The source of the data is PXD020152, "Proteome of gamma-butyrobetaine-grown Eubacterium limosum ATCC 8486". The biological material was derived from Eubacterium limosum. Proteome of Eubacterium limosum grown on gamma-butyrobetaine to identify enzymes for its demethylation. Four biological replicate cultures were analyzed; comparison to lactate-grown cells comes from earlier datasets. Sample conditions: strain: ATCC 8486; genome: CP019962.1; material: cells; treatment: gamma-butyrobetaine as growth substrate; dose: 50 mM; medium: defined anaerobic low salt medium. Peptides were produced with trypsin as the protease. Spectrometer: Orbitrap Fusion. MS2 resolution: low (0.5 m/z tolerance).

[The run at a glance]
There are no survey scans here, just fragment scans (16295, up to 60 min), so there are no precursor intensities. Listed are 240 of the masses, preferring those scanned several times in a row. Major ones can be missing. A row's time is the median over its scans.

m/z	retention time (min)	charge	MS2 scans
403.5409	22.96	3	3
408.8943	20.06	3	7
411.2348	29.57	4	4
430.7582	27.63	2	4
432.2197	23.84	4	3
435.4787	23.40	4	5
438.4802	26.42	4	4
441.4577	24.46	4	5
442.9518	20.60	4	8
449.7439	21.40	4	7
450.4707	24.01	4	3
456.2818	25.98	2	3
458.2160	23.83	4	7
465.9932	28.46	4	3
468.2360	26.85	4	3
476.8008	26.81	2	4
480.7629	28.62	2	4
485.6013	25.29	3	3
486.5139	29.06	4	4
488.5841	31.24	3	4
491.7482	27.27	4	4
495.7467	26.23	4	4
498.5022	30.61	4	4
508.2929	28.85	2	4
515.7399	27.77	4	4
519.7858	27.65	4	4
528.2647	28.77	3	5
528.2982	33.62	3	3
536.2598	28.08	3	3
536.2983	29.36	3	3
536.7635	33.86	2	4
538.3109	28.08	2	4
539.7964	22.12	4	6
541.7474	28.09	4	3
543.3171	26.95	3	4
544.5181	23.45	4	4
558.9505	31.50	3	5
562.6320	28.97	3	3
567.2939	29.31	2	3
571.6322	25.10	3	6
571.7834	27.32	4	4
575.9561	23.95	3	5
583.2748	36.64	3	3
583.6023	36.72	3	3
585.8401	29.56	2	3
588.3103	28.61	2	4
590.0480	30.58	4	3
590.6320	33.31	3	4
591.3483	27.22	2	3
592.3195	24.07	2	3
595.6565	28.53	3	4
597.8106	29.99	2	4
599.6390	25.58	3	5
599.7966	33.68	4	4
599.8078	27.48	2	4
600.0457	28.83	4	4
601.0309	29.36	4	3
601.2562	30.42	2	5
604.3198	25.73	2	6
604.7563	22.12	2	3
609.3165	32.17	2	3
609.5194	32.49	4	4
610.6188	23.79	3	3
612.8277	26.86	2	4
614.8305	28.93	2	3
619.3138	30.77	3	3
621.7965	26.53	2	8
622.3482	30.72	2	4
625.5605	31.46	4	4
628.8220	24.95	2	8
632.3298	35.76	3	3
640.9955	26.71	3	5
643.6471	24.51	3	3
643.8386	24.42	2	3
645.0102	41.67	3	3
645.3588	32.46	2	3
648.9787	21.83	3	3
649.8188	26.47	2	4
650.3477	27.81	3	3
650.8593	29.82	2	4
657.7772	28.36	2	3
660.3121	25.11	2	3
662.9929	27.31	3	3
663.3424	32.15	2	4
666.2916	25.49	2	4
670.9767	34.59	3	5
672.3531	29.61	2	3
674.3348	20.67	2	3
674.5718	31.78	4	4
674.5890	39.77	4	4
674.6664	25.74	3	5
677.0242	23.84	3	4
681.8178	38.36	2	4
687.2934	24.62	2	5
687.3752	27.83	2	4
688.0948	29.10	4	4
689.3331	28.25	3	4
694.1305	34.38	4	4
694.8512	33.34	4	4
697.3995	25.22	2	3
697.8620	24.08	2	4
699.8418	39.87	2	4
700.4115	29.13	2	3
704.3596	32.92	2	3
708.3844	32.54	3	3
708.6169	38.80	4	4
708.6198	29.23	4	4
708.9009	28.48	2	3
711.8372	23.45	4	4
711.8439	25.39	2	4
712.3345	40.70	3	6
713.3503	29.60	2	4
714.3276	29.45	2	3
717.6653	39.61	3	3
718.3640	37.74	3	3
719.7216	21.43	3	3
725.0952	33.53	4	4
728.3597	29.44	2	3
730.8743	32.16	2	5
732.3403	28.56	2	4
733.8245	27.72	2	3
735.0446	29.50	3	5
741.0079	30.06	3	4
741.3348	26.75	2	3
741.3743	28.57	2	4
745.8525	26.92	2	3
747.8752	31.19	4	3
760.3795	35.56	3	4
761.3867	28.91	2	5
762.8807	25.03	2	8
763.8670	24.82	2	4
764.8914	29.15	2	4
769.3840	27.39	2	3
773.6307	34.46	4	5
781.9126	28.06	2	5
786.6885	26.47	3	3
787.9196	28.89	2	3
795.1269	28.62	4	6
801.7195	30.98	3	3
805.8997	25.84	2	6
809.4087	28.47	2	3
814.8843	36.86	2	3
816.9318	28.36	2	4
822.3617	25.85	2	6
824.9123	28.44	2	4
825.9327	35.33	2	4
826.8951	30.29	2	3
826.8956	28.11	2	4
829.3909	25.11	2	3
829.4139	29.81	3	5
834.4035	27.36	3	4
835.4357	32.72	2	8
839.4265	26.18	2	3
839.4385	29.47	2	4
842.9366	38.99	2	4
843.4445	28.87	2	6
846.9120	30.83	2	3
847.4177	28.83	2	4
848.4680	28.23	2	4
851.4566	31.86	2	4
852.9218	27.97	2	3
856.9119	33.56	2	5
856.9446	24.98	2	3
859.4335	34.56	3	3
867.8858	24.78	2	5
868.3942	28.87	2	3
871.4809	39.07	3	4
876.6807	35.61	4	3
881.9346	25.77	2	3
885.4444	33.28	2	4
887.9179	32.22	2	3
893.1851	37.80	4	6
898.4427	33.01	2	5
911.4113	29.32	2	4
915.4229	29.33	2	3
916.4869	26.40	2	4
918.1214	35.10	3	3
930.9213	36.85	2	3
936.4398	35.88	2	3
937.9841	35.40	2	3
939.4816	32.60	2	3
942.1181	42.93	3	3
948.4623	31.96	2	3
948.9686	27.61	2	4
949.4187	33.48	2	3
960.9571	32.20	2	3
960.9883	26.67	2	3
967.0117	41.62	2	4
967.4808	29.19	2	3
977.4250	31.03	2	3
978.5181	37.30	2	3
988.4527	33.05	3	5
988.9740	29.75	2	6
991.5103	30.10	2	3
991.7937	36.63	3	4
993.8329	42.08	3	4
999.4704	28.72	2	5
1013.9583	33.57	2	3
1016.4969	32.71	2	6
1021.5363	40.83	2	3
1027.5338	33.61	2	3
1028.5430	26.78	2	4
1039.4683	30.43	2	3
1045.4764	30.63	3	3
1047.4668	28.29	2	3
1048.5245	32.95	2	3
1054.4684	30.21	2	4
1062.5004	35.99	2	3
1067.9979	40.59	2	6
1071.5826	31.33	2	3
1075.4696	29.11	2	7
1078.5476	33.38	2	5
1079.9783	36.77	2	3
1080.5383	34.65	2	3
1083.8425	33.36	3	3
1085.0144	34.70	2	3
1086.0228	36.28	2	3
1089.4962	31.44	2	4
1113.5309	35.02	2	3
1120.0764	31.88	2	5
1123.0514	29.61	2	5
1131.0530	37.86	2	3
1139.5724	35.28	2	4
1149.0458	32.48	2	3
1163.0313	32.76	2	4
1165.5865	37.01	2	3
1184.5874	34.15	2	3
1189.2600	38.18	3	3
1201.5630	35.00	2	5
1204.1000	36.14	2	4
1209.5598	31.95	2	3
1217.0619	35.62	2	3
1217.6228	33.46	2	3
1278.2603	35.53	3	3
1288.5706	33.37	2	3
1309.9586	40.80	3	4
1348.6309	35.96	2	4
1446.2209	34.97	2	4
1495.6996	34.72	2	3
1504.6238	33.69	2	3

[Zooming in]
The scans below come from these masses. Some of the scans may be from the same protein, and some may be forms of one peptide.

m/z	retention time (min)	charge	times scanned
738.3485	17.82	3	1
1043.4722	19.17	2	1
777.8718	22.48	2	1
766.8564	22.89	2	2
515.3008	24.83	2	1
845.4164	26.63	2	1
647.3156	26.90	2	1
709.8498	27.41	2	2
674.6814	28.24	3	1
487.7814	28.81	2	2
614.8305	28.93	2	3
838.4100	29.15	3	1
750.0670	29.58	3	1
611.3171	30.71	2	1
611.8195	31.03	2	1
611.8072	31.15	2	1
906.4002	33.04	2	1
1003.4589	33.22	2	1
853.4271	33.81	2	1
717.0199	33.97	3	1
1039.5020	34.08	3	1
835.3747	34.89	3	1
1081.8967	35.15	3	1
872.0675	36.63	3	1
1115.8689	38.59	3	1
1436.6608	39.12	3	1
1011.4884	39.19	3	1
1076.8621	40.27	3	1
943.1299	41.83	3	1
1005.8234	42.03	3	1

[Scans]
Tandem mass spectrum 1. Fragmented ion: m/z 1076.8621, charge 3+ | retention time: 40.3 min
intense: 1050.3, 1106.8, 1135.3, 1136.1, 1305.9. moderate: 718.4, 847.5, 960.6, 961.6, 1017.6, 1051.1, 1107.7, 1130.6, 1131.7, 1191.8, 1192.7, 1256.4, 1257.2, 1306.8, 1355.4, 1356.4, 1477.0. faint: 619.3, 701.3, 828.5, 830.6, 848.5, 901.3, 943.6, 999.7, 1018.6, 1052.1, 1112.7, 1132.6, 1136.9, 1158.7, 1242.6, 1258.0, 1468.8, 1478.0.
Ions assigned:
y18++ 1050.3
y19++ +I 1106.8
y20++ +G 1135.3
y21++ +L 1191.8
y22++ +E 1256.4
y23++ +V 1305.9
y24++ +V 1355.4
y26++ +DQ 1477.0
b5 619.3
b6 +V 718.4
b7 +E 847.5
b8 +L 960.6
b9 +G 1017.6
b10 +I 1130.6
b8-NH3 943.6
b7 iso1 848.5
b8 iso1 961.6
b9 iso1 1018.6
b10 iso1 1131.7
Rank 1: YIDQVVELGIPYELNTMVLDMEDKGDTK, probable
From: Pyridine nucleotide-disulfide oxidoreductase (B2M23_13985, A0AAC9QVN9)

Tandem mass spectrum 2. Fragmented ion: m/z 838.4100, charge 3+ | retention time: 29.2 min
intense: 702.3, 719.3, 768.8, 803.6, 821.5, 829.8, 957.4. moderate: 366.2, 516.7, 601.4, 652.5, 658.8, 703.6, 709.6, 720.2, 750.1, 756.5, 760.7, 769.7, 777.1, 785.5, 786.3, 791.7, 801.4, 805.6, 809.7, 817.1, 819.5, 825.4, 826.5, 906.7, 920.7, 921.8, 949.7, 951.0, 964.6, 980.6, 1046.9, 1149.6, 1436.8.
Ions assigned:
y5 601.4
y6 +T 702.3
y7 +V 801.4
y8 +Y 964.6
y12++ 719.3
y13++ +N 777.1
y20++ 1149.6
y21+++ +K 809.7
b16++ 906.7
y21-H2O+++ 803.6
y16++ or b17++ 957.4
Rank 1: SKPGMVIFTNQNTMYVTPNQDK, probable
From: Rqc2 homolog RqcH (rqcH, A0ABT5UPH6)

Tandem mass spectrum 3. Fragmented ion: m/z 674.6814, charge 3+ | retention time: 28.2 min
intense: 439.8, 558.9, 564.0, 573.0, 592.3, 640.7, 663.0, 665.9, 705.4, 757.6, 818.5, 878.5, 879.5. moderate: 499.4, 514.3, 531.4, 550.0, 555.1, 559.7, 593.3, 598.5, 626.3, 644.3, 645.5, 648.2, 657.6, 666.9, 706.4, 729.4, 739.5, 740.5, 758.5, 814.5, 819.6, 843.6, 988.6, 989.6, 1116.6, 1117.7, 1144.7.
Ions assigned:
y8 878.5
y8++ 439.8
y10++ +TE 555.1
y11++ +S 598.5
y12++ +V 648.2
b10 1144.7
b10++ 573.0
b13++ +PTD 729.4
b9-H2O++ 499.4
b10-H2O++ 564.0
b12-H2O++ 663.0
y8 iso1 879.5
Rank 1: VRPEFVVSTEPTDGGIYR, probable
From: Selenium metabolism hydrolase (B2M23_18850, A0AAC9W522)

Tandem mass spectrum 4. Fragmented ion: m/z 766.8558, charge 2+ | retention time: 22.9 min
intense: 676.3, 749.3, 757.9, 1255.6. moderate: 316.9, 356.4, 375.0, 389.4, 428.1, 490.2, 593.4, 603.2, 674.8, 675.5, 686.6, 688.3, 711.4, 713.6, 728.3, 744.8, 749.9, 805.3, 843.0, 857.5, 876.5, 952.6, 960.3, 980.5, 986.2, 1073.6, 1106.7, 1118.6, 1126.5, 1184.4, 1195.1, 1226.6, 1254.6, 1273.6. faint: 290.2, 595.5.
Ions assigned:
y3 +EIK 389.4
y4 +T 490.2
y6 +EG 676.3
y7 +E 805.3
y8 +A 876.5
y12++ 674.8
b4 428.1
b7 +NDA 728.3
b8 +E 857.5
b9 +E 986.2
b12 +GTE 1273.6
b7-NH3 711.4
b11-H2O 1126.5
b12-H2O 1255.6
precursor-H2O++ 757.9
Rank 1: ALNENDAEEGTEIK, confident
From: Selenium metabolism hydrolase (B2M23_18850, A0AAC9W522)

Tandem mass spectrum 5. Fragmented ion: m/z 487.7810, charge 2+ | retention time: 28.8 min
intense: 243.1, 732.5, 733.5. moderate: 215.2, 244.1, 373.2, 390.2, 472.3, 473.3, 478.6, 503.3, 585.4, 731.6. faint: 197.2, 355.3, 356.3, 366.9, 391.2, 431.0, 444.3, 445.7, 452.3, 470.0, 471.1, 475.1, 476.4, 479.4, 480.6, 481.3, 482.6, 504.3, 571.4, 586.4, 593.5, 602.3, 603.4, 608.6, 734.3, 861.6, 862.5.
Ions assigned:
y3 +EPK 373.2
y4 +V 472.3
y5 +I 585.4
y6 +F 732.5
y6++ 366.9
y7 +E 861.6
b2 +IE 243.1
b3 +F 390.2
b4 +I 503.3
b5 +V 602.3
y3-H2O 355.3
a2 215.2
precursor-H2O++ 478.6
y3-H2O iso1 356.3
b3 iso1 391.2
y4 iso1 473.3
b4 iso1 504.3
y5 iso1 586.4
y6 iso1 733.5
y7 iso1 862.5
Rank 1: IEFIVEPK, confident
From: Pyridine nucleotide-disulfide oxidoreductase (B2M23_13985, A0AAC9QVN9)

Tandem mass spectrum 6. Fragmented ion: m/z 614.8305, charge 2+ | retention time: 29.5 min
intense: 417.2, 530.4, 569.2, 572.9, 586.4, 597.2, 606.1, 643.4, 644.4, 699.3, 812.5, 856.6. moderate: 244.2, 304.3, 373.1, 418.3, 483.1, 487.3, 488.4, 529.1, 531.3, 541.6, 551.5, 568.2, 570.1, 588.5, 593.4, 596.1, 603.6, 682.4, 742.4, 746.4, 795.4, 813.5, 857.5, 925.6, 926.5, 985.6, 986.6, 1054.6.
Ions assigned:
y2 +ER 304.3
y3 +L 417.2
y4 +I 530.4
y5 +L 643.4
y7 +NV 856.6
y8 +E 985.6
y9++ +A 529.1
b3 +DGA 244.2
b4 +E 373.1
b5 +N 487.3
b6 +V 586.4
b7 +L 699.3
b8 +I 812.5
b9 +L 925.6
b10 +E 1054.6
b6-H2O 568.2
b6-NH3 569.2
b7-NH3 682.4
b8-NH3 795.4
precursor-H2O++ 606.1
y3 iso1 418.3
y4 iso1 531.3
b6-NH3 iso1 570.1
y5 iso1 644.4
b8 iso1 813.5
y7 iso1 857.5
b9 iso1 926.5
y8 iso1 986.6
Rank 1: DGAENVLILER, confident
From: Pyridine nucleotide-disulfide oxidoreductase (B2M23_13985, A0AAC9QVN9)

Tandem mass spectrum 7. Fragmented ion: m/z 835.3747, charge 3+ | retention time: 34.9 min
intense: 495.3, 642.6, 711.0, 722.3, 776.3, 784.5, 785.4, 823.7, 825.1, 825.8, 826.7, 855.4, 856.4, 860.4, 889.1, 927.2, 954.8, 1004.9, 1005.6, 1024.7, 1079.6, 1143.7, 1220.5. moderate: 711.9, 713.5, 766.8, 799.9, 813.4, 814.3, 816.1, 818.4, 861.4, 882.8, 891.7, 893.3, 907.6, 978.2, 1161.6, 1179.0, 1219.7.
Ions assigned:
y5 495.3
y8 +GMT 784.5
y9 +A 855.4
y18++ 891.7
y19++ +A 927.2
b6 722.3
b8 +GQ 907.6
b10 +GD 1079.6
b13++ +PED 711.0
b15++ +EV 825.1
b16++ +A 860.4
b17++ +G 889.1
b19++ +MT 1004.9
b22++ +GGY 1143.7
b23++ +A 1179.0
b15-H2O++ 816.1
b20-H2O++ 1024.7
b18++ or y10 954.8
y8 iso1 785.4
y9 iso1 856.4
Rank 1: NFFELAGQGDPEDEVAGMTGGYAK with an M+1 precursor, probable
From: Transcription antitermination protein NusB (nusB, A0AAC9QU37)

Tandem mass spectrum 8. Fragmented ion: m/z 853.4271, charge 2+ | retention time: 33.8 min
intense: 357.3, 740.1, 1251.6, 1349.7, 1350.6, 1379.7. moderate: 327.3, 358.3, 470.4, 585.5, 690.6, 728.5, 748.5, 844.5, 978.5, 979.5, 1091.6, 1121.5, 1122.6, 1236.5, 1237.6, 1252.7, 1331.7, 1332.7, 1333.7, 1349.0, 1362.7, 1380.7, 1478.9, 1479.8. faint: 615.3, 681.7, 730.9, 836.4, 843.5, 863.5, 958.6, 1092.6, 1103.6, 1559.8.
Ions assigned:
y3 +PLK 357.3
y4 +I 470.4
y5 +D 585.5
y6 +Y 748.5
y7 +D 863.5
y8 +D 978.5
y9 +L 1091.6
y10 +C(+57.02) 1251.6
y11 +Q 1379.7
y11++ 690.6
y12 +V 1478.9
y12++ 740.1
b3 +NIV 327.3
b5 +QC(+57.02) 615.3
b6 +L 728.5
b7 +D 843.5
b8 +D 958.6
b9 +Y 1121.5
b10 +D 1236.5
b11 +I 1349.7
b13 +PL 1559.8
y11-NH3 1362.7
b9-H2O 1103.6
b11-H2O 1331.7
b11-NH3 1332.7
precursor-H2O++ 844.5
y3 iso1 358.3
y8 iso1 979.5
y9 iso1 1092.6
b10 iso1 1237.6
y10 iso1 1252.7
b11-NH3 iso1 1333.7
b11 iso1 1350.6
y11 iso1 1380.7
y12 iso1 1479.8
Rank 1: NIVQC(+57.02)LDDYDIPLK, confident
From: Pyridine nucleotide-disulfide oxidoreductase (B2M23_13985, A0AAC9QVN9)

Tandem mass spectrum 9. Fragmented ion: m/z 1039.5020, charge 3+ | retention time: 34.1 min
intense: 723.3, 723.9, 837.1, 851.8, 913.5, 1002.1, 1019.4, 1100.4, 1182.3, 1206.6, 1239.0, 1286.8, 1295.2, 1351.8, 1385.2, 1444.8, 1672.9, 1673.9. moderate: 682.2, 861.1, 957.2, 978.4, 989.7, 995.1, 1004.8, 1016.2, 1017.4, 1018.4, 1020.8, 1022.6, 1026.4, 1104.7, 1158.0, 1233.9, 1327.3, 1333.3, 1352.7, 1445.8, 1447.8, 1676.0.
Ions assigned:
y10 1104.7
y13 +PQD 1444.8
y22++ 1182.3
y23++ +I 1239.0
y24++ +L 1295.2
y25++ +I 1351.8
b16 1672.9
b16++ 837.1
b21++ 1100.4
b25++ 1327.3
b20-H2O++ 1026.4
y13 iso1 1445.8
b16 iso1 1673.9
Rank 1: NSNVILIDDKTDASGEPQDGEDIILDAMK, probable
From: Rqc2 homolog RqcH (rqcH, A0ABT5UPH6)

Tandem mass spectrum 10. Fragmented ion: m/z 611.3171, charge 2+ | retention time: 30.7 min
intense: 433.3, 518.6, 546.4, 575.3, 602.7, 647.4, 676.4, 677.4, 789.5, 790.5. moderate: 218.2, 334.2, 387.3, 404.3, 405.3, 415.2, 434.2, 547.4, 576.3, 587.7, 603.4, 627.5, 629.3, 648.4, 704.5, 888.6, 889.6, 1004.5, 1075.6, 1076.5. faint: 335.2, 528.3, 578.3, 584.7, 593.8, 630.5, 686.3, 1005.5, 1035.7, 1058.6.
Ions assigned:
y2 +AK 218.2
y3 +W 404.3
y5 +GN 575.3
y6 +T 676.4
y7 +I 789.5
y8 +V 888.6
y9 +F 1035.7
y9++ 518.6
b3 +ADF 334.2
b4 +V 433.3
b5 +I 546.4
b6 +T 647.4
b7 +G 704.5
b9 +NW 1004.5
b10 +A 1075.6
y3-NH3 387.3
b4-H2O 415.2
b5-H2O 528.3
b6-H2O 629.3
b7-H2O 686.3
b10-NH3 1058.6
a4 405.3
precursor-H2O++ 602.7
b4 iso1 434.2
b5 iso1 547.4
y5 iso1 576.3
b6-H2O iso1 630.5
b6 iso1 648.4
y6 iso1 677.4
y7 iso1 790.5
y8 iso1 889.6
b9 iso1 1005.5
b10 iso1 1076.5
Rank 1: ADFVITGNWAK, confident
From: Phosphoserine aminotransferase (serC, A0AAC9W1M2)

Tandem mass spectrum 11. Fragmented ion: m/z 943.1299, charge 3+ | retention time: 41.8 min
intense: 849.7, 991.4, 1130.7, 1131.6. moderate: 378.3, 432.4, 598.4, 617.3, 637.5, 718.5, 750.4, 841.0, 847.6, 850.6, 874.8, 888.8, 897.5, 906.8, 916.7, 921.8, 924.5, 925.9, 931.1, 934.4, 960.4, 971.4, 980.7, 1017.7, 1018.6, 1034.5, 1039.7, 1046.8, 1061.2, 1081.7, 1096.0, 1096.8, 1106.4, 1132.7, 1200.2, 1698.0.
Relative to scan 1, the neutral mass is about 401.20 Da lighter. Recurring here: that scan's b6, b7, b8, b9 and b10. Moved by the same mass, divided by the ion's charge: that scan's y20++ to 934.4 (y16++ here), y21++ to 991.4 (y17++ here).
Ions assigned:
y5 637.5
y6 +L 750.4
y8 +MV 980.7
y9 +T 1081.7
y10++ +N 598.4
y14 1698.0
y16++ +GI 934.4
y17++ +L 991.4
b6 718.5
b7 +E 847.6
b8 +L 960.4
b9 +G 1017.7
b10 +I 1130.7
b16++ 924.5
b18++ +MV 1039.7
y18-H2O++ 1046.8
y7 or y14++ 849.7
y16-H2O++ or y16-NH3++ 925.9
b19++ or y19-H2O++ 1096.0
b9 iso1 1018.6
b10 iso1 1131.6
Rank 1: YIDQVVELGIPYELNTMVLDMEDK, probable
From: Pyridine nucleotide-disulfide oxidoreductase (B2M23_13985, A0AAC9QVN9)

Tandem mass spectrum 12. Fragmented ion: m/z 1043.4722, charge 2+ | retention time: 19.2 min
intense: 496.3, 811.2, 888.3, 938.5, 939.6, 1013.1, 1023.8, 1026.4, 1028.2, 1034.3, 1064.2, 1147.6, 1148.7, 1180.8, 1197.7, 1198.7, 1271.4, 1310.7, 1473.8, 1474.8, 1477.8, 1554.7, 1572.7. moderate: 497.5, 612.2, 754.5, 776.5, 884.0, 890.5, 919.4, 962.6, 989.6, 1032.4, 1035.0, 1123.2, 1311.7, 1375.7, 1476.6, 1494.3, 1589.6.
Ions assigned:
y4 496.3
y8 938.5
y10 +C(+57.02)V 1197.7
y11 +I 1310.7
y12 +Y 1473.8
y13++ +F 811.2
b5 612.2
b7 +YI 888.3
b9 +C(+57.02)V 1147.6
b11 +NN 1375.7
b12 +T 1476.6
b13 +I 1589.6
b13-NH3 1572.7
precursor-H2O++ 1034.3
y8 iso1 939.6
y10 iso1 1198.7
y11 iso1 1311.7
Rank 1: DADYFYIC(+57.02)VNNTIYGTR with an M+1 precursor, confident
From: Phosphoserine aminotransferase (serC, A0AAC9W1M2)

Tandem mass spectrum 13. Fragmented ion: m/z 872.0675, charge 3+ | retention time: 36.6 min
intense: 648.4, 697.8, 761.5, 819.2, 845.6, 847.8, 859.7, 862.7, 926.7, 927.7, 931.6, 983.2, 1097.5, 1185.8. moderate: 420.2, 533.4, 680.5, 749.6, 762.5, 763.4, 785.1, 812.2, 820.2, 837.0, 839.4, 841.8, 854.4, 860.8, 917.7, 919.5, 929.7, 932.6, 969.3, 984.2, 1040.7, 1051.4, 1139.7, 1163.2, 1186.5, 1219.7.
Ions assigned: none
Rank 1: none found

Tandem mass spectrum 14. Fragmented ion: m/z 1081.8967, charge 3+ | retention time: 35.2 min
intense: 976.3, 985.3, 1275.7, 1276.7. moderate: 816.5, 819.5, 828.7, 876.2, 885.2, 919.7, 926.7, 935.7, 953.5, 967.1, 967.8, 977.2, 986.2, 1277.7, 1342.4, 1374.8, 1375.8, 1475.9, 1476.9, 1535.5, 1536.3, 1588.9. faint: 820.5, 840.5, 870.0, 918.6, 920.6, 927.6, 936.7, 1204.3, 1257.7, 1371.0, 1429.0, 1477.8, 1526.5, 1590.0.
Ions assigned:
y8 918.6
y11 +PLF 1275.7
y12 +V 1374.8
y13 +T 1475.9
y14 +I 1588.9
b9 816.5
b18++ 828.7
b19++ +I 885.2
b20++ +T 935.7
b21++ +V 985.3
b27++ 1342.4
b28++ +G 1371.0
b31++ +DTI 1535.5
y11-H2O 1257.7
b20-H2O++ 926.7
b21-H2O++ 976.3
b25-H2O++ 1204.3
b31-H2O++ 1526.5
y11 iso1 1276.7
y12 iso1 1375.8
y13 iso1 1476.9
y14 iso1 1590.0
Rank 1: GDTATGANKPATLETGAVITVPLFVEEGDTIR, probable
From: Elongation factor P (efp, A0AAC9QU78)

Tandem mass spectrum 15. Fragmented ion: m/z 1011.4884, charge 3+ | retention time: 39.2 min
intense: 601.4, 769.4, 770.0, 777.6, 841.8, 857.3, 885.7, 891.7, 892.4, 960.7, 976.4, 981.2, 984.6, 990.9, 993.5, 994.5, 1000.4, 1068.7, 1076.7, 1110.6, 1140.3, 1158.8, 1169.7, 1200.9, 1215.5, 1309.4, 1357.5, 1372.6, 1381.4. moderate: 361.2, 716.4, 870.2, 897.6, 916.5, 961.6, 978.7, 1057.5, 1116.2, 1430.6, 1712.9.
Ions assigned:
y5 601.4
y6 +D 716.4
y17++ 897.6
b11 1110.6
b16 1712.9
b16++ 857.3
b23++ 1158.8
b27++ 1372.6
b8-H2O 777.6
b17-H2O++ 891.7
Rank 1: SALPELLADAEQLM(+15.99)TLSDSAGDADNAQLR with an M+1 precursor, possible
From: Peptidase S8/S53 domain-containing protein (B2M23_03620, A0AAC9QRR9), if the peptide is right

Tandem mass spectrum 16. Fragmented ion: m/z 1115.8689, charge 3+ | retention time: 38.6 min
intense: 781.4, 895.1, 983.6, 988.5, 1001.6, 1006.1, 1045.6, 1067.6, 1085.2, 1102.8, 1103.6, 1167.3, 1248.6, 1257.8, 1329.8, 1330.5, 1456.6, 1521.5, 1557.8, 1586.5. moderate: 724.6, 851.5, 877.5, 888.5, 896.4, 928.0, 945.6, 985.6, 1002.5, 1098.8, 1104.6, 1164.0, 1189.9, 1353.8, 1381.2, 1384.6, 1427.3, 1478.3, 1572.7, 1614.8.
Ions assigned:
y7 888.5
y8 +L 1001.6
y13++ 781.4
y16++ +GGL 895.1
y17++ +T 945.6
y19++ +SL 1045.6
y23++ 1329.8
y27++ 1572.7
b7 851.5
b13 1557.8
b14 +G 1614.8
b28++ 1586.5
y8-H2O 983.6
b21-H2O++ 1164.0
b12 or b26-H2O++ 1456.6
Rank 1: TTEEQVYYLESLTGGLDQSTELNELDEIR, probable
From: Rqc2 homolog RqcH (rqcH, A0ABT5UPH6)

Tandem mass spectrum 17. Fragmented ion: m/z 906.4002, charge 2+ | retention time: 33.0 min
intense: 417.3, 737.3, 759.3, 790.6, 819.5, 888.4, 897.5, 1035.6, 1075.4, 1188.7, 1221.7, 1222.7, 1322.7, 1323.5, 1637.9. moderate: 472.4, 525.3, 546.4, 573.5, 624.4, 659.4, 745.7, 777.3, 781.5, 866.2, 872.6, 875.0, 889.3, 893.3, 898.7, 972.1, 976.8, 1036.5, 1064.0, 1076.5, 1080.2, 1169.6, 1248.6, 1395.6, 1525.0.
Ions assigned:
y3 +EIR 417.3
y4 +E 546.4
y5 +L 659.4
y6 +C(+57.02) 819.5
y8 +ES 1035.6
y9 +W 1221.7
y10 +T 1322.7
y13++ +AGE 790.6
b7 777.3
b12 1395.6
b14 +EI 1637.9
y13-H2O++ 781.5
b5-H2O 472.4
b6-H2O 573.5
b7-H2O 759.3
b8-H2O 888.4
b11-H2O 1248.6
precursor-H2O++ 897.5
b8-H2O iso1 889.3
y8 iso1 1036.5
y9 iso1 1222.7
Rank 1: MTAGETWESC(+57.02)LEEIR, confident
From: Selenium metabolism hydrolase (B2M23_18850, A0AAC9W522)

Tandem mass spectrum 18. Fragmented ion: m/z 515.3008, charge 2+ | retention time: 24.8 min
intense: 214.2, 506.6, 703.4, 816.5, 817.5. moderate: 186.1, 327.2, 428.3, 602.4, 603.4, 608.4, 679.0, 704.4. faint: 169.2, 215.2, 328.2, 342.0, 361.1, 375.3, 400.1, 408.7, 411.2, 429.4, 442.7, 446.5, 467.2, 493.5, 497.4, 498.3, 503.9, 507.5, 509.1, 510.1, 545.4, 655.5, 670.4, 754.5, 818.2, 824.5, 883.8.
Ions assigned:
y3 +VEK 375.3
y5 +AV 545.4
y6 +G 602.4
y7 +T 703.4
y8 +L 816.5
b2 +NV 214.2
b3 +L 327.2
b4 +T 428.3
b7 +GAV 655.5
b8 +V 754.5
b4-NH3 411.2
a2 186.1
precursor-H2O++ 506.6
b4 iso1 429.4
y6 iso1 603.4
y7 iso1 704.4
y8 iso1 817.5
Rank 1: NVLTGAVVEK, confident
From: Elongation factor P (efp, A0AAC9QU78)

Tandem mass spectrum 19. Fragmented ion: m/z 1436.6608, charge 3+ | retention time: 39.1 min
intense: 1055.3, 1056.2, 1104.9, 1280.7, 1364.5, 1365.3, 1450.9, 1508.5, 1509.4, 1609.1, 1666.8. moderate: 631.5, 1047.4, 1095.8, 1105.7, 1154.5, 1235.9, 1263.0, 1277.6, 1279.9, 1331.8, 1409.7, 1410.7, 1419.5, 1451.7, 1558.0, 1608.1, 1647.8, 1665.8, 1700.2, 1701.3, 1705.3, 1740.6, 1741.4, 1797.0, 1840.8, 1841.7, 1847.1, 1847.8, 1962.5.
Ions assigned:
y14 1647.8
y18++ 1055.3
y19++ +V 1104.9
y20++ +V 1154.5
y21++ +Y 1235.9
y22++ +S 1279.9
y24++ +GI 1364.5
y26++ +GD 1450.9
y29++ +TVN 1608.1
y30++ +D 1665.8
b35++ 1847.1
b12-NH3 1277.6
Rank 1: GELSTETNFDTVNGDGISYVVPQ(+0.98)HVSLANMDDALTFYMR, unlikely; or GELSTETNFDTVNGDGISYVVPQHVSLAN(+0.98)MDDALTFYMR, unlikely; or GELSTETNFDTVN(+0.98)GDGISYVVPQHVSLANMDDALTFYMR, unlikely
Localization is not certain.
From: Pyridine nucleotide-disulfide oxidoreductase (B2M23_13985, A0AAC9QVN9), if the peptide is right

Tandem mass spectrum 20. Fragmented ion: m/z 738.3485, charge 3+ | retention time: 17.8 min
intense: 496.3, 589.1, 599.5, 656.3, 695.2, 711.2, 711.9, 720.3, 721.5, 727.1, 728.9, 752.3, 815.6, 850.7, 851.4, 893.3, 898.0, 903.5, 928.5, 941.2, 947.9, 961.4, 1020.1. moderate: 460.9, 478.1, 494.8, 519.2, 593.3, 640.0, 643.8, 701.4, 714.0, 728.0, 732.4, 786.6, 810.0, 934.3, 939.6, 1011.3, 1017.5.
Ions assigned:
y4 496.3
y9++ 519.2
y10++ +C(+57.02) 599.5
y11++ +I 656.3
b5 593.3
b7 +FY 903.5
b9++ +IC(+57.02) 589.1
b11++ +VN 695.2
b12++ +N 752.3
b15++ +TIY 941.2
b17++ +GT 1020.1
precursor-H2O+++ 732.4
Rank 1: KDADYFYIC(+57.02)VNNTIYGTR, confident
From: Phosphoserine aminotransferase (serC, A0AAC9W1M2)

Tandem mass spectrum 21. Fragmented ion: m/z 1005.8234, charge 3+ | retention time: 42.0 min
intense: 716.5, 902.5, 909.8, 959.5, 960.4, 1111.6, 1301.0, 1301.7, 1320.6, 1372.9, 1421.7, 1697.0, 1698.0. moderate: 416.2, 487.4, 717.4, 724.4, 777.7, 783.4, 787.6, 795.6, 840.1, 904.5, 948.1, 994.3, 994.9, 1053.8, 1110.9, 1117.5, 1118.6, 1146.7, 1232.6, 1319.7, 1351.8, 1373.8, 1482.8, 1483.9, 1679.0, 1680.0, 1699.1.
Ions assigned:
y3 +QLR 416.2
y4 +A 487.4
y6 +DN 716.5
y7 +A 787.6
y8 +D 902.5
y9 +G 959.5
y11 +SA 1117.5
y12 +D 1232.6
y13 +S 1319.7
y20++ 1053.8
y21++ +D 1110.9
y22++ +A 1146.7
y26++ 1372.9
b7 724.4
b8 +A 795.6
b13 1351.8
b14 +M 1482.8
b16 +TL 1697.0
b26++ 1301.0
b15-H2O++ 783.4
b16-H2O 1679.0
b16-H2O++ 840.1
y6 iso1 717.4
y9 iso1 960.4
b14 iso1 1483.9
b16-H2O iso1 1680.0
b16 iso1 1698.0
Rank 1: SALPELLADAEQLMTLSDSAGDADNAQLR, confident
From: Peptidase S8/S53 domain-containing protein (B2M23_03620, A0AAC9QRR9)

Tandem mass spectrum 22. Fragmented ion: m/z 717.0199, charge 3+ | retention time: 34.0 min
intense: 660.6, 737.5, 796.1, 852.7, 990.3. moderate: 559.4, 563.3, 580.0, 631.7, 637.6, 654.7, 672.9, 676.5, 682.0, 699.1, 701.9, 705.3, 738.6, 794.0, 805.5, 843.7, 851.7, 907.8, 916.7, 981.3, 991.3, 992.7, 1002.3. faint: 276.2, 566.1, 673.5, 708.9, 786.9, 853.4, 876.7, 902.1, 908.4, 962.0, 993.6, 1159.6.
Ions assigned:
y5 563.3
y6 +L 676.5
y7 +E 805.5
y8 +A 876.7
y14++ 796.1
y15++ +I 852.7
y16++ +Q 916.7
y17++ +F 990.3
y17+++ 660.6
b5 559.4
b10++ 580.0
b11++ +D 637.6
b12++ +A 672.9
b13++ +E 737.5
b14++ +L 794.0
b15++ +D 851.7
b16++ +T 902.1
b18++ +SL 1002.3
y14-H2O++ 786.9
Rank 1: GIFQIDFHAEDAELDTSLK, confident
From: Transcription antitermination protein NusB (nusB, A0AAC9QU37)

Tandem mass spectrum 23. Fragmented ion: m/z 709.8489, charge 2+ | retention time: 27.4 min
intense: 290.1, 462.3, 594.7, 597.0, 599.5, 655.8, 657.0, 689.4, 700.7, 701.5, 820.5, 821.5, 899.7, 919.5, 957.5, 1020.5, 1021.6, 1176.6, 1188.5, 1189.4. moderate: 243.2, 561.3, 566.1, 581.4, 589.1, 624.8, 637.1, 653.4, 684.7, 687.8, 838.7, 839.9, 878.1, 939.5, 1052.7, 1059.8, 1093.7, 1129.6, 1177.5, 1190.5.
Ions assigned:
y2 +DR 290.1
y4 +GD 462.3
y5 +V 561.3
y6 +Q 689.4
y7 +M 820.5
y8 +V 919.5
y9 +T 1020.5
y11 +GV 1176.6
y11++ 589.1
y12++ +E 653.4
b2 +IE 243.2
b6 599.5
b9 +MQV 957.5
b11 +GD 1129.6
b6-H2O 581.4
b9-H2O 939.5
precursor-H2O++ 700.7
y7 iso1 821.5
y9 iso1 1021.6
y11 iso1 1177.5
Rank 1: IEGVTVMQVGDDR, confident
From: Pyridine nucleotide-disulfide oxidoreductase (B2M23_13985, A0AAC9QVN9)

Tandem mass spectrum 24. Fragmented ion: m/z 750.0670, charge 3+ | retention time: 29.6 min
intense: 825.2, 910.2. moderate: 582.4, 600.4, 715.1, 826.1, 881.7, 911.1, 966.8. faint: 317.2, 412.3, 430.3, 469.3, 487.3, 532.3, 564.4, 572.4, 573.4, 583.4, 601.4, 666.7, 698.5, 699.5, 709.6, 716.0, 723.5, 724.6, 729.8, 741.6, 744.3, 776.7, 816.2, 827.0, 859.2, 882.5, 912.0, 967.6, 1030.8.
Ions assigned:
y13++ 666.7
y16++ +PGY 825.2
y17++ +I 881.7
y18++ +G 910.2
y19++ +I 966.8
y21++ +GA 1030.8
b4 317.2
b5 +I 430.3
b6 +G 487.3
b7 +I 600.4
b18++ 859.2
y16-H2O++ 816.2
b5-H2O 412.3
b6-H2O 469.3
a7 572.4
b7 iso1 601.4
Rank 1: TSGAIGIPGYRPAGVFTAGTAQR, probable
From: Pyridine nucleotide-disulfide oxidoreductase (B2M23_13985, A0AAC9QVN9)

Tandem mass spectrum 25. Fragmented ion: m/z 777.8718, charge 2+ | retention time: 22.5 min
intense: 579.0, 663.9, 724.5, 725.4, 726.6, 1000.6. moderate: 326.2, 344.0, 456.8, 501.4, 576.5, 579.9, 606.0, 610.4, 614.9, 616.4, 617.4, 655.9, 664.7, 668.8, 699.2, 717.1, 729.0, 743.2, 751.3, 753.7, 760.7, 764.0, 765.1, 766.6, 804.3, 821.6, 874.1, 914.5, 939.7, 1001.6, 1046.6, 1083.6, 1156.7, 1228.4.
Ions assigned:
y6 616.4
y9 +SC(+57.02)H 1000.6
y11 +GV 1156.7
y11++ 579.0
y13++ +VA 663.9
b9 939.7
b11 +GS 1083.6
y6 iso1 617.4
y9 iso1 1001.6
Rank 1: IDVAGVSC(+57.02)HGSAPER, confident
From: Selenium metabolism hydrolase (B2M23_18850, A0AAC9W522)

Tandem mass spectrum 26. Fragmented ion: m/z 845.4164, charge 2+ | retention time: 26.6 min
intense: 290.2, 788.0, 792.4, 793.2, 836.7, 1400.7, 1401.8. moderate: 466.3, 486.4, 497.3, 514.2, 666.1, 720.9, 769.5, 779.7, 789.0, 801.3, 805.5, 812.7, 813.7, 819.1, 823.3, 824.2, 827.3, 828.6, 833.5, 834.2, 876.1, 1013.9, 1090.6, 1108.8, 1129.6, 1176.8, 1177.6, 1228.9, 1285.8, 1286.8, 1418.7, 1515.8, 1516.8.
Relative to scan 23, this peptide measures about 271.13 Da heavier. Recurring here: scan 23's y2 and y11. Shifted by that mass: scan 23's b2 to 514.2 (b4 here), b11 to 1400.7 (b13 here).
Ions assigned:
y2 +DR 290.2
y11 1176.8
y13 +IE 1418.7
y14++ +R 788.0
b4 514.2
b10 1129.6
b12 +VG 1285.8
b13 +D 1400.7
b14 +D 1515.8
b4-NH3 497.3
a4 486.4
precursor-H2O++ 836.7
b12 iso1 1286.8
b13 iso1 1401.8
b14 iso1 1516.8
Rank 1: DRIEGVTVMQVGDDR, confident
From: Pyridine nucleotide-disulfide oxidoreductase (B2M23_13985, A0AAC9QVN9)

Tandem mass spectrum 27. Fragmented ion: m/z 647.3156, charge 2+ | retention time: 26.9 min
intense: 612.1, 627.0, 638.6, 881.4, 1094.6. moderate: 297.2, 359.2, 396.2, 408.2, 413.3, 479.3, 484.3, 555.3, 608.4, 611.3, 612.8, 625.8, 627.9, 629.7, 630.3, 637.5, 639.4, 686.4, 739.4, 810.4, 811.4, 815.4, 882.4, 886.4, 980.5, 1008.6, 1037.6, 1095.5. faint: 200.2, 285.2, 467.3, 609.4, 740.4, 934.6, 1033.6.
Ions assigned:
y3 +FNK 408.2
y4 +A 479.3
y5 +E 608.4
y6 +M 739.4
y7 +A 810.4
y8 +A 881.4
y9 +V 980.5
y10 +G 1037.6
y11 +G 1094.6
y12++ +Q 612.1
b2 +AQ 200.2
b5 +GGV 413.3
b6 +A 484.3
b7 +A 555.3
b8 +M 686.4
b9 +E 815.4
b10 +A 886.4
b11 +F 1033.6
b4-NH3 297.2
b5-NH3 396.2
b6-NH3 467.3
precursor-H2O++ 638.6
y6 iso1 740.4
y7 iso1 811.4
y8 iso1 882.4
y11 iso1 1095.5
Rank 1: AQGGVAAMEAFNK, confident
From: Phosphoserine aminotransferase (serC, A0AAC9W1M2)

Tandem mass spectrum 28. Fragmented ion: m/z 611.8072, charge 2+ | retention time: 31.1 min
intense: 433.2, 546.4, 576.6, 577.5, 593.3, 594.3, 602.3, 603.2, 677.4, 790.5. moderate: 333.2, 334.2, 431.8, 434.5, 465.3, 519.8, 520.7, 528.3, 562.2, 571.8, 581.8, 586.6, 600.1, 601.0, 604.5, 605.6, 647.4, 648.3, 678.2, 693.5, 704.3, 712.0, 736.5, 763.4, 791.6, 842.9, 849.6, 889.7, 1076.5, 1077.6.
Compared with scan 10, this peptide measures about 0.98 Da heavier. Recurring here: scan 10's b3, b4, b5, b6 and b7.
Ions assigned:
y6 677.4
y7 +I 790.5
y10++ +DFV 576.6
b3 +ADF 334.2
b4 +V 433.2
b5 +I 546.4
b6 +T 647.4
b7 +G 704.3
b10 +N(+0.98)WA 1076.5
b5-H2O 528.3
precursor-H2O++ 603.2
b6 iso1 648.3
y7 iso1 791.6
Rank 1: ADFVITGN(+0.98)WAK, probable
From: Phosphoserine aminotransferase (serC, A0AAC9W1M2)

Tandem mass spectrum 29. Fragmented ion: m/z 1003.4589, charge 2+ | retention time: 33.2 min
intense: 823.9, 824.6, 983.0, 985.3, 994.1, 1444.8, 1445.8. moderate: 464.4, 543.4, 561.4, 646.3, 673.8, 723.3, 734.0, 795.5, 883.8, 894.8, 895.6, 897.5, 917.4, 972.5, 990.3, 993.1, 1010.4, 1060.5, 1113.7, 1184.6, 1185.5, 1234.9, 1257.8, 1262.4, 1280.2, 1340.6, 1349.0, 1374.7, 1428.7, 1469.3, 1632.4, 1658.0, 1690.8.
Ions assigned:
y4 464.4
y13 1444.8
y13++ 723.3
b6 561.4
b14 1428.7
b6-H2O 543.4
b12-H2O 1184.6
b12-NH3 1185.5
precursor-H2O++ 994.1
y13 iso1 1445.8
Rank 1: TDASGEPQDGEDIILDAMK with an M+1 precursor, likely
From: Rqc2 homolog RqcH (rqcH, A0ABT5UPH6), if the peptide is right

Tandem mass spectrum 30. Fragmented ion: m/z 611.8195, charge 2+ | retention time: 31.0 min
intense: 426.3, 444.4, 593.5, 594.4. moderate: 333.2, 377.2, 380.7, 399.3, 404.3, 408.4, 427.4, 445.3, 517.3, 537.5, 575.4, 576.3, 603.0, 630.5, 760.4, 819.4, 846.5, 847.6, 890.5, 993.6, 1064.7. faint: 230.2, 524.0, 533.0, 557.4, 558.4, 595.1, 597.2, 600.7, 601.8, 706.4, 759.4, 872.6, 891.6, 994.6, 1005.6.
Ions assigned:
y3 +DAK 333.2
y4 +A 404.3
y5 +L 517.3
y6 +I 630.5
y7 +E 759.4
y8 +S 846.5
y9 +F 993.6
y10 +A 1064.7
y10++ 533.0
b3 +SAA 230.2
b4 +F 377.2
b6 +SE 593.5
b7 +I 706.4
b8 +L 819.4
b9 +A 890.5
b10 +D 1005.6
b6-H2O 575.4
precursor-H2O++ 603.0
b6-H2O iso1 576.3
b6 iso1 594.4
y8 iso1 847.6
b9 iso1 891.6
y9 iso1 994.6
Rank 1: SAAFSEILADAK, confident
From: Phosphoserine aminotransferase (serC, A0AAC9W1M2)

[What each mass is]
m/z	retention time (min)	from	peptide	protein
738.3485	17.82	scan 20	KDADYFYIC(+57.02)VNNTIYGTR	serC
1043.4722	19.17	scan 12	DADYFYIC(+57.02)VNNTIYGTR with an M+1 precursor	serC
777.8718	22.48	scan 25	IDVAGVSC(+57.02)HGSAPER	Selenium metabolism hydrolase (A0AAC9W522)
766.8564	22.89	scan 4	ALNENDAEEGTEIK	Selenium metabolism hydrolase (A0AAC9W522)
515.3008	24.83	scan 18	NVLTGAVVEK	efp
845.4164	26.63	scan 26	DRIEGVTVMQVGDDR	Pyridine nucleotide-disulfide oxidoreductase (A0AAC9QVN9)
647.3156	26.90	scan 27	AQGGVAAMEAFNK	serC
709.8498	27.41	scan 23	IEGVTVMQVGDDR	Pyridine nucleotide-disulfide oxidoreductase (A0AAC9QVN9)
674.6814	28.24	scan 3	VRPEFVVSTEPTDGGIYR	Selenium metabolism hydrolase (A0AAC9W522)
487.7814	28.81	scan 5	IEFIVEPK	Pyridine nucleotide-disulfide oxidoreductase (A0AAC9QVN9)
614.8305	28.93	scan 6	DGAENVLILER	Pyridine nucleotide-disulfide oxidoreductase (A0AAC9QVN9)
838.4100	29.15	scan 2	SKPGMVIFTNQNTMYVTPNQDK	rqcH
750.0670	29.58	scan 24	TSGAIGIPGYRPAGVFTAGTAQR	Pyridine nucleotide-disulfide oxidoreductase (A0AAC9QVN9)
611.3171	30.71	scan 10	ADFVITGNWAK	serC
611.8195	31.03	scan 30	SAAFSEILADAK	serC
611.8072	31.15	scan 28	ADFVITGN(+0.98)WAK	serC
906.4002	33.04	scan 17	MTAGETWESC(+57.02)LEEIR	Selenium metabolism hydrolase (A0AAC9W522)
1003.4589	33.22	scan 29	TDASGEPQDGEDIILDAMK with an M+1 precursor (uncertain)	rqcH, if the peptide is right
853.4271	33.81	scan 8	NIVQC(+57.02)LDDYDIPLK	Pyridine nucleotide-disulfide oxidoreductase (A0AAC9QVN9)
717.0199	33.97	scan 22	GIFQIDFHAEDAELDTSLK	nusB
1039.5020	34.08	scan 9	NSNVILIDDKTDASGEPQDGEDIILDAMK	rqcH
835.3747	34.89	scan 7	NFFELAGQGDPEDEVAGMTGGYAK with an M+1 precursor	nusB
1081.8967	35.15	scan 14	GDTATGANKPATLETGAVITVPLFVEEGDTIR	efp
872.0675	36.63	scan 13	unknown	-
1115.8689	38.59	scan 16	TTEEQVYYLESLTGGLDQSTELNELDEIR	rqcH
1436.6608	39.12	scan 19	GELSTETNFDTVNGDGISYVVPQ(+0.98)HVSLANMDDALTFYMR (only a guess)	Pyridine nucleotide-disulfide oxidoreductase (A0AAC9QVN9), if the peptide is right
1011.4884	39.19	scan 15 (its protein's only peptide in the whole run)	SALPELLADAEQLM(+15.99)TLSDSAGDADNAQLR with an M+1 precursor (uncertain)	Peptidase S8/S53 domain-containing protein (A0AAC9QRR9), if the peptide is right (rests on one peptide)
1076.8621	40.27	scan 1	YIDQVVELGIPYELNTMVLDMEDKGDTK	Pyridine nucleotide-disulfide oxidoreductase (A0AAC9QVN9)
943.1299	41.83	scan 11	YIDQVVELGIPYELNTMVLDMEDK	Pyridine nucleotide-disulfide oxidoreductase (A0AAC9QVN9)
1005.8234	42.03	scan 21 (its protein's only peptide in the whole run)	SALPELLADAEQLMTLSDSAGDADNAQLR	Peptidase S8/S53 domain-containing protein (A0AAC9QRR9) (rests on one peptide)

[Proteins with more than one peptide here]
- Scans 1, 5, 6, 8, 11, 23, 24 and 26: 8 peptides of Pyridine nucleotide-disulfide oxidoreductase (B2M23_13985, A0AAC9QVN9). These scans cover residues 24-34, 68-95, 124-146, 198-211, 223-237 and 413-420 of its 424 residues. Scan 19 may belong here too.
- Scans 2, 9 and 16: 3 peptides of Rqc2 homolog RqcH (rqcH, A0ABT5UPH6). These scans cover residues 126-154, 419-447 and 568-589 of its 603 residues. Scan 29 may belong here too.
- Scans 3, 4, 17 and 25: 4 peptides of Selenium metabolism hydrolase (B2M23_18850, A0AAC9W522). These scans cover residues 162-179, 189-203, 220-233 and 285-299 of its 436 residues.
- Scans 7 and 22: 2 peptides of Transcription antitermination protein NusB (nusB, A0AAC9QU37). These scans cover residues 13-55 of its 148 residues.
- Scans 10, 12, 20, 27, 28 and 30: 5 peptides of Phosphoserine aminotransferase (serC, A0AAC9W1M2). These scans cover residues 43-54, 94-104, 140-157 and 258-270 of its 362 residues.
- Scans 14 and 18: 2 peptides of Elongation factor P (efp, A0AAC9QU78). These scans cover residues 43-52 and 142-173 of its 185 residues.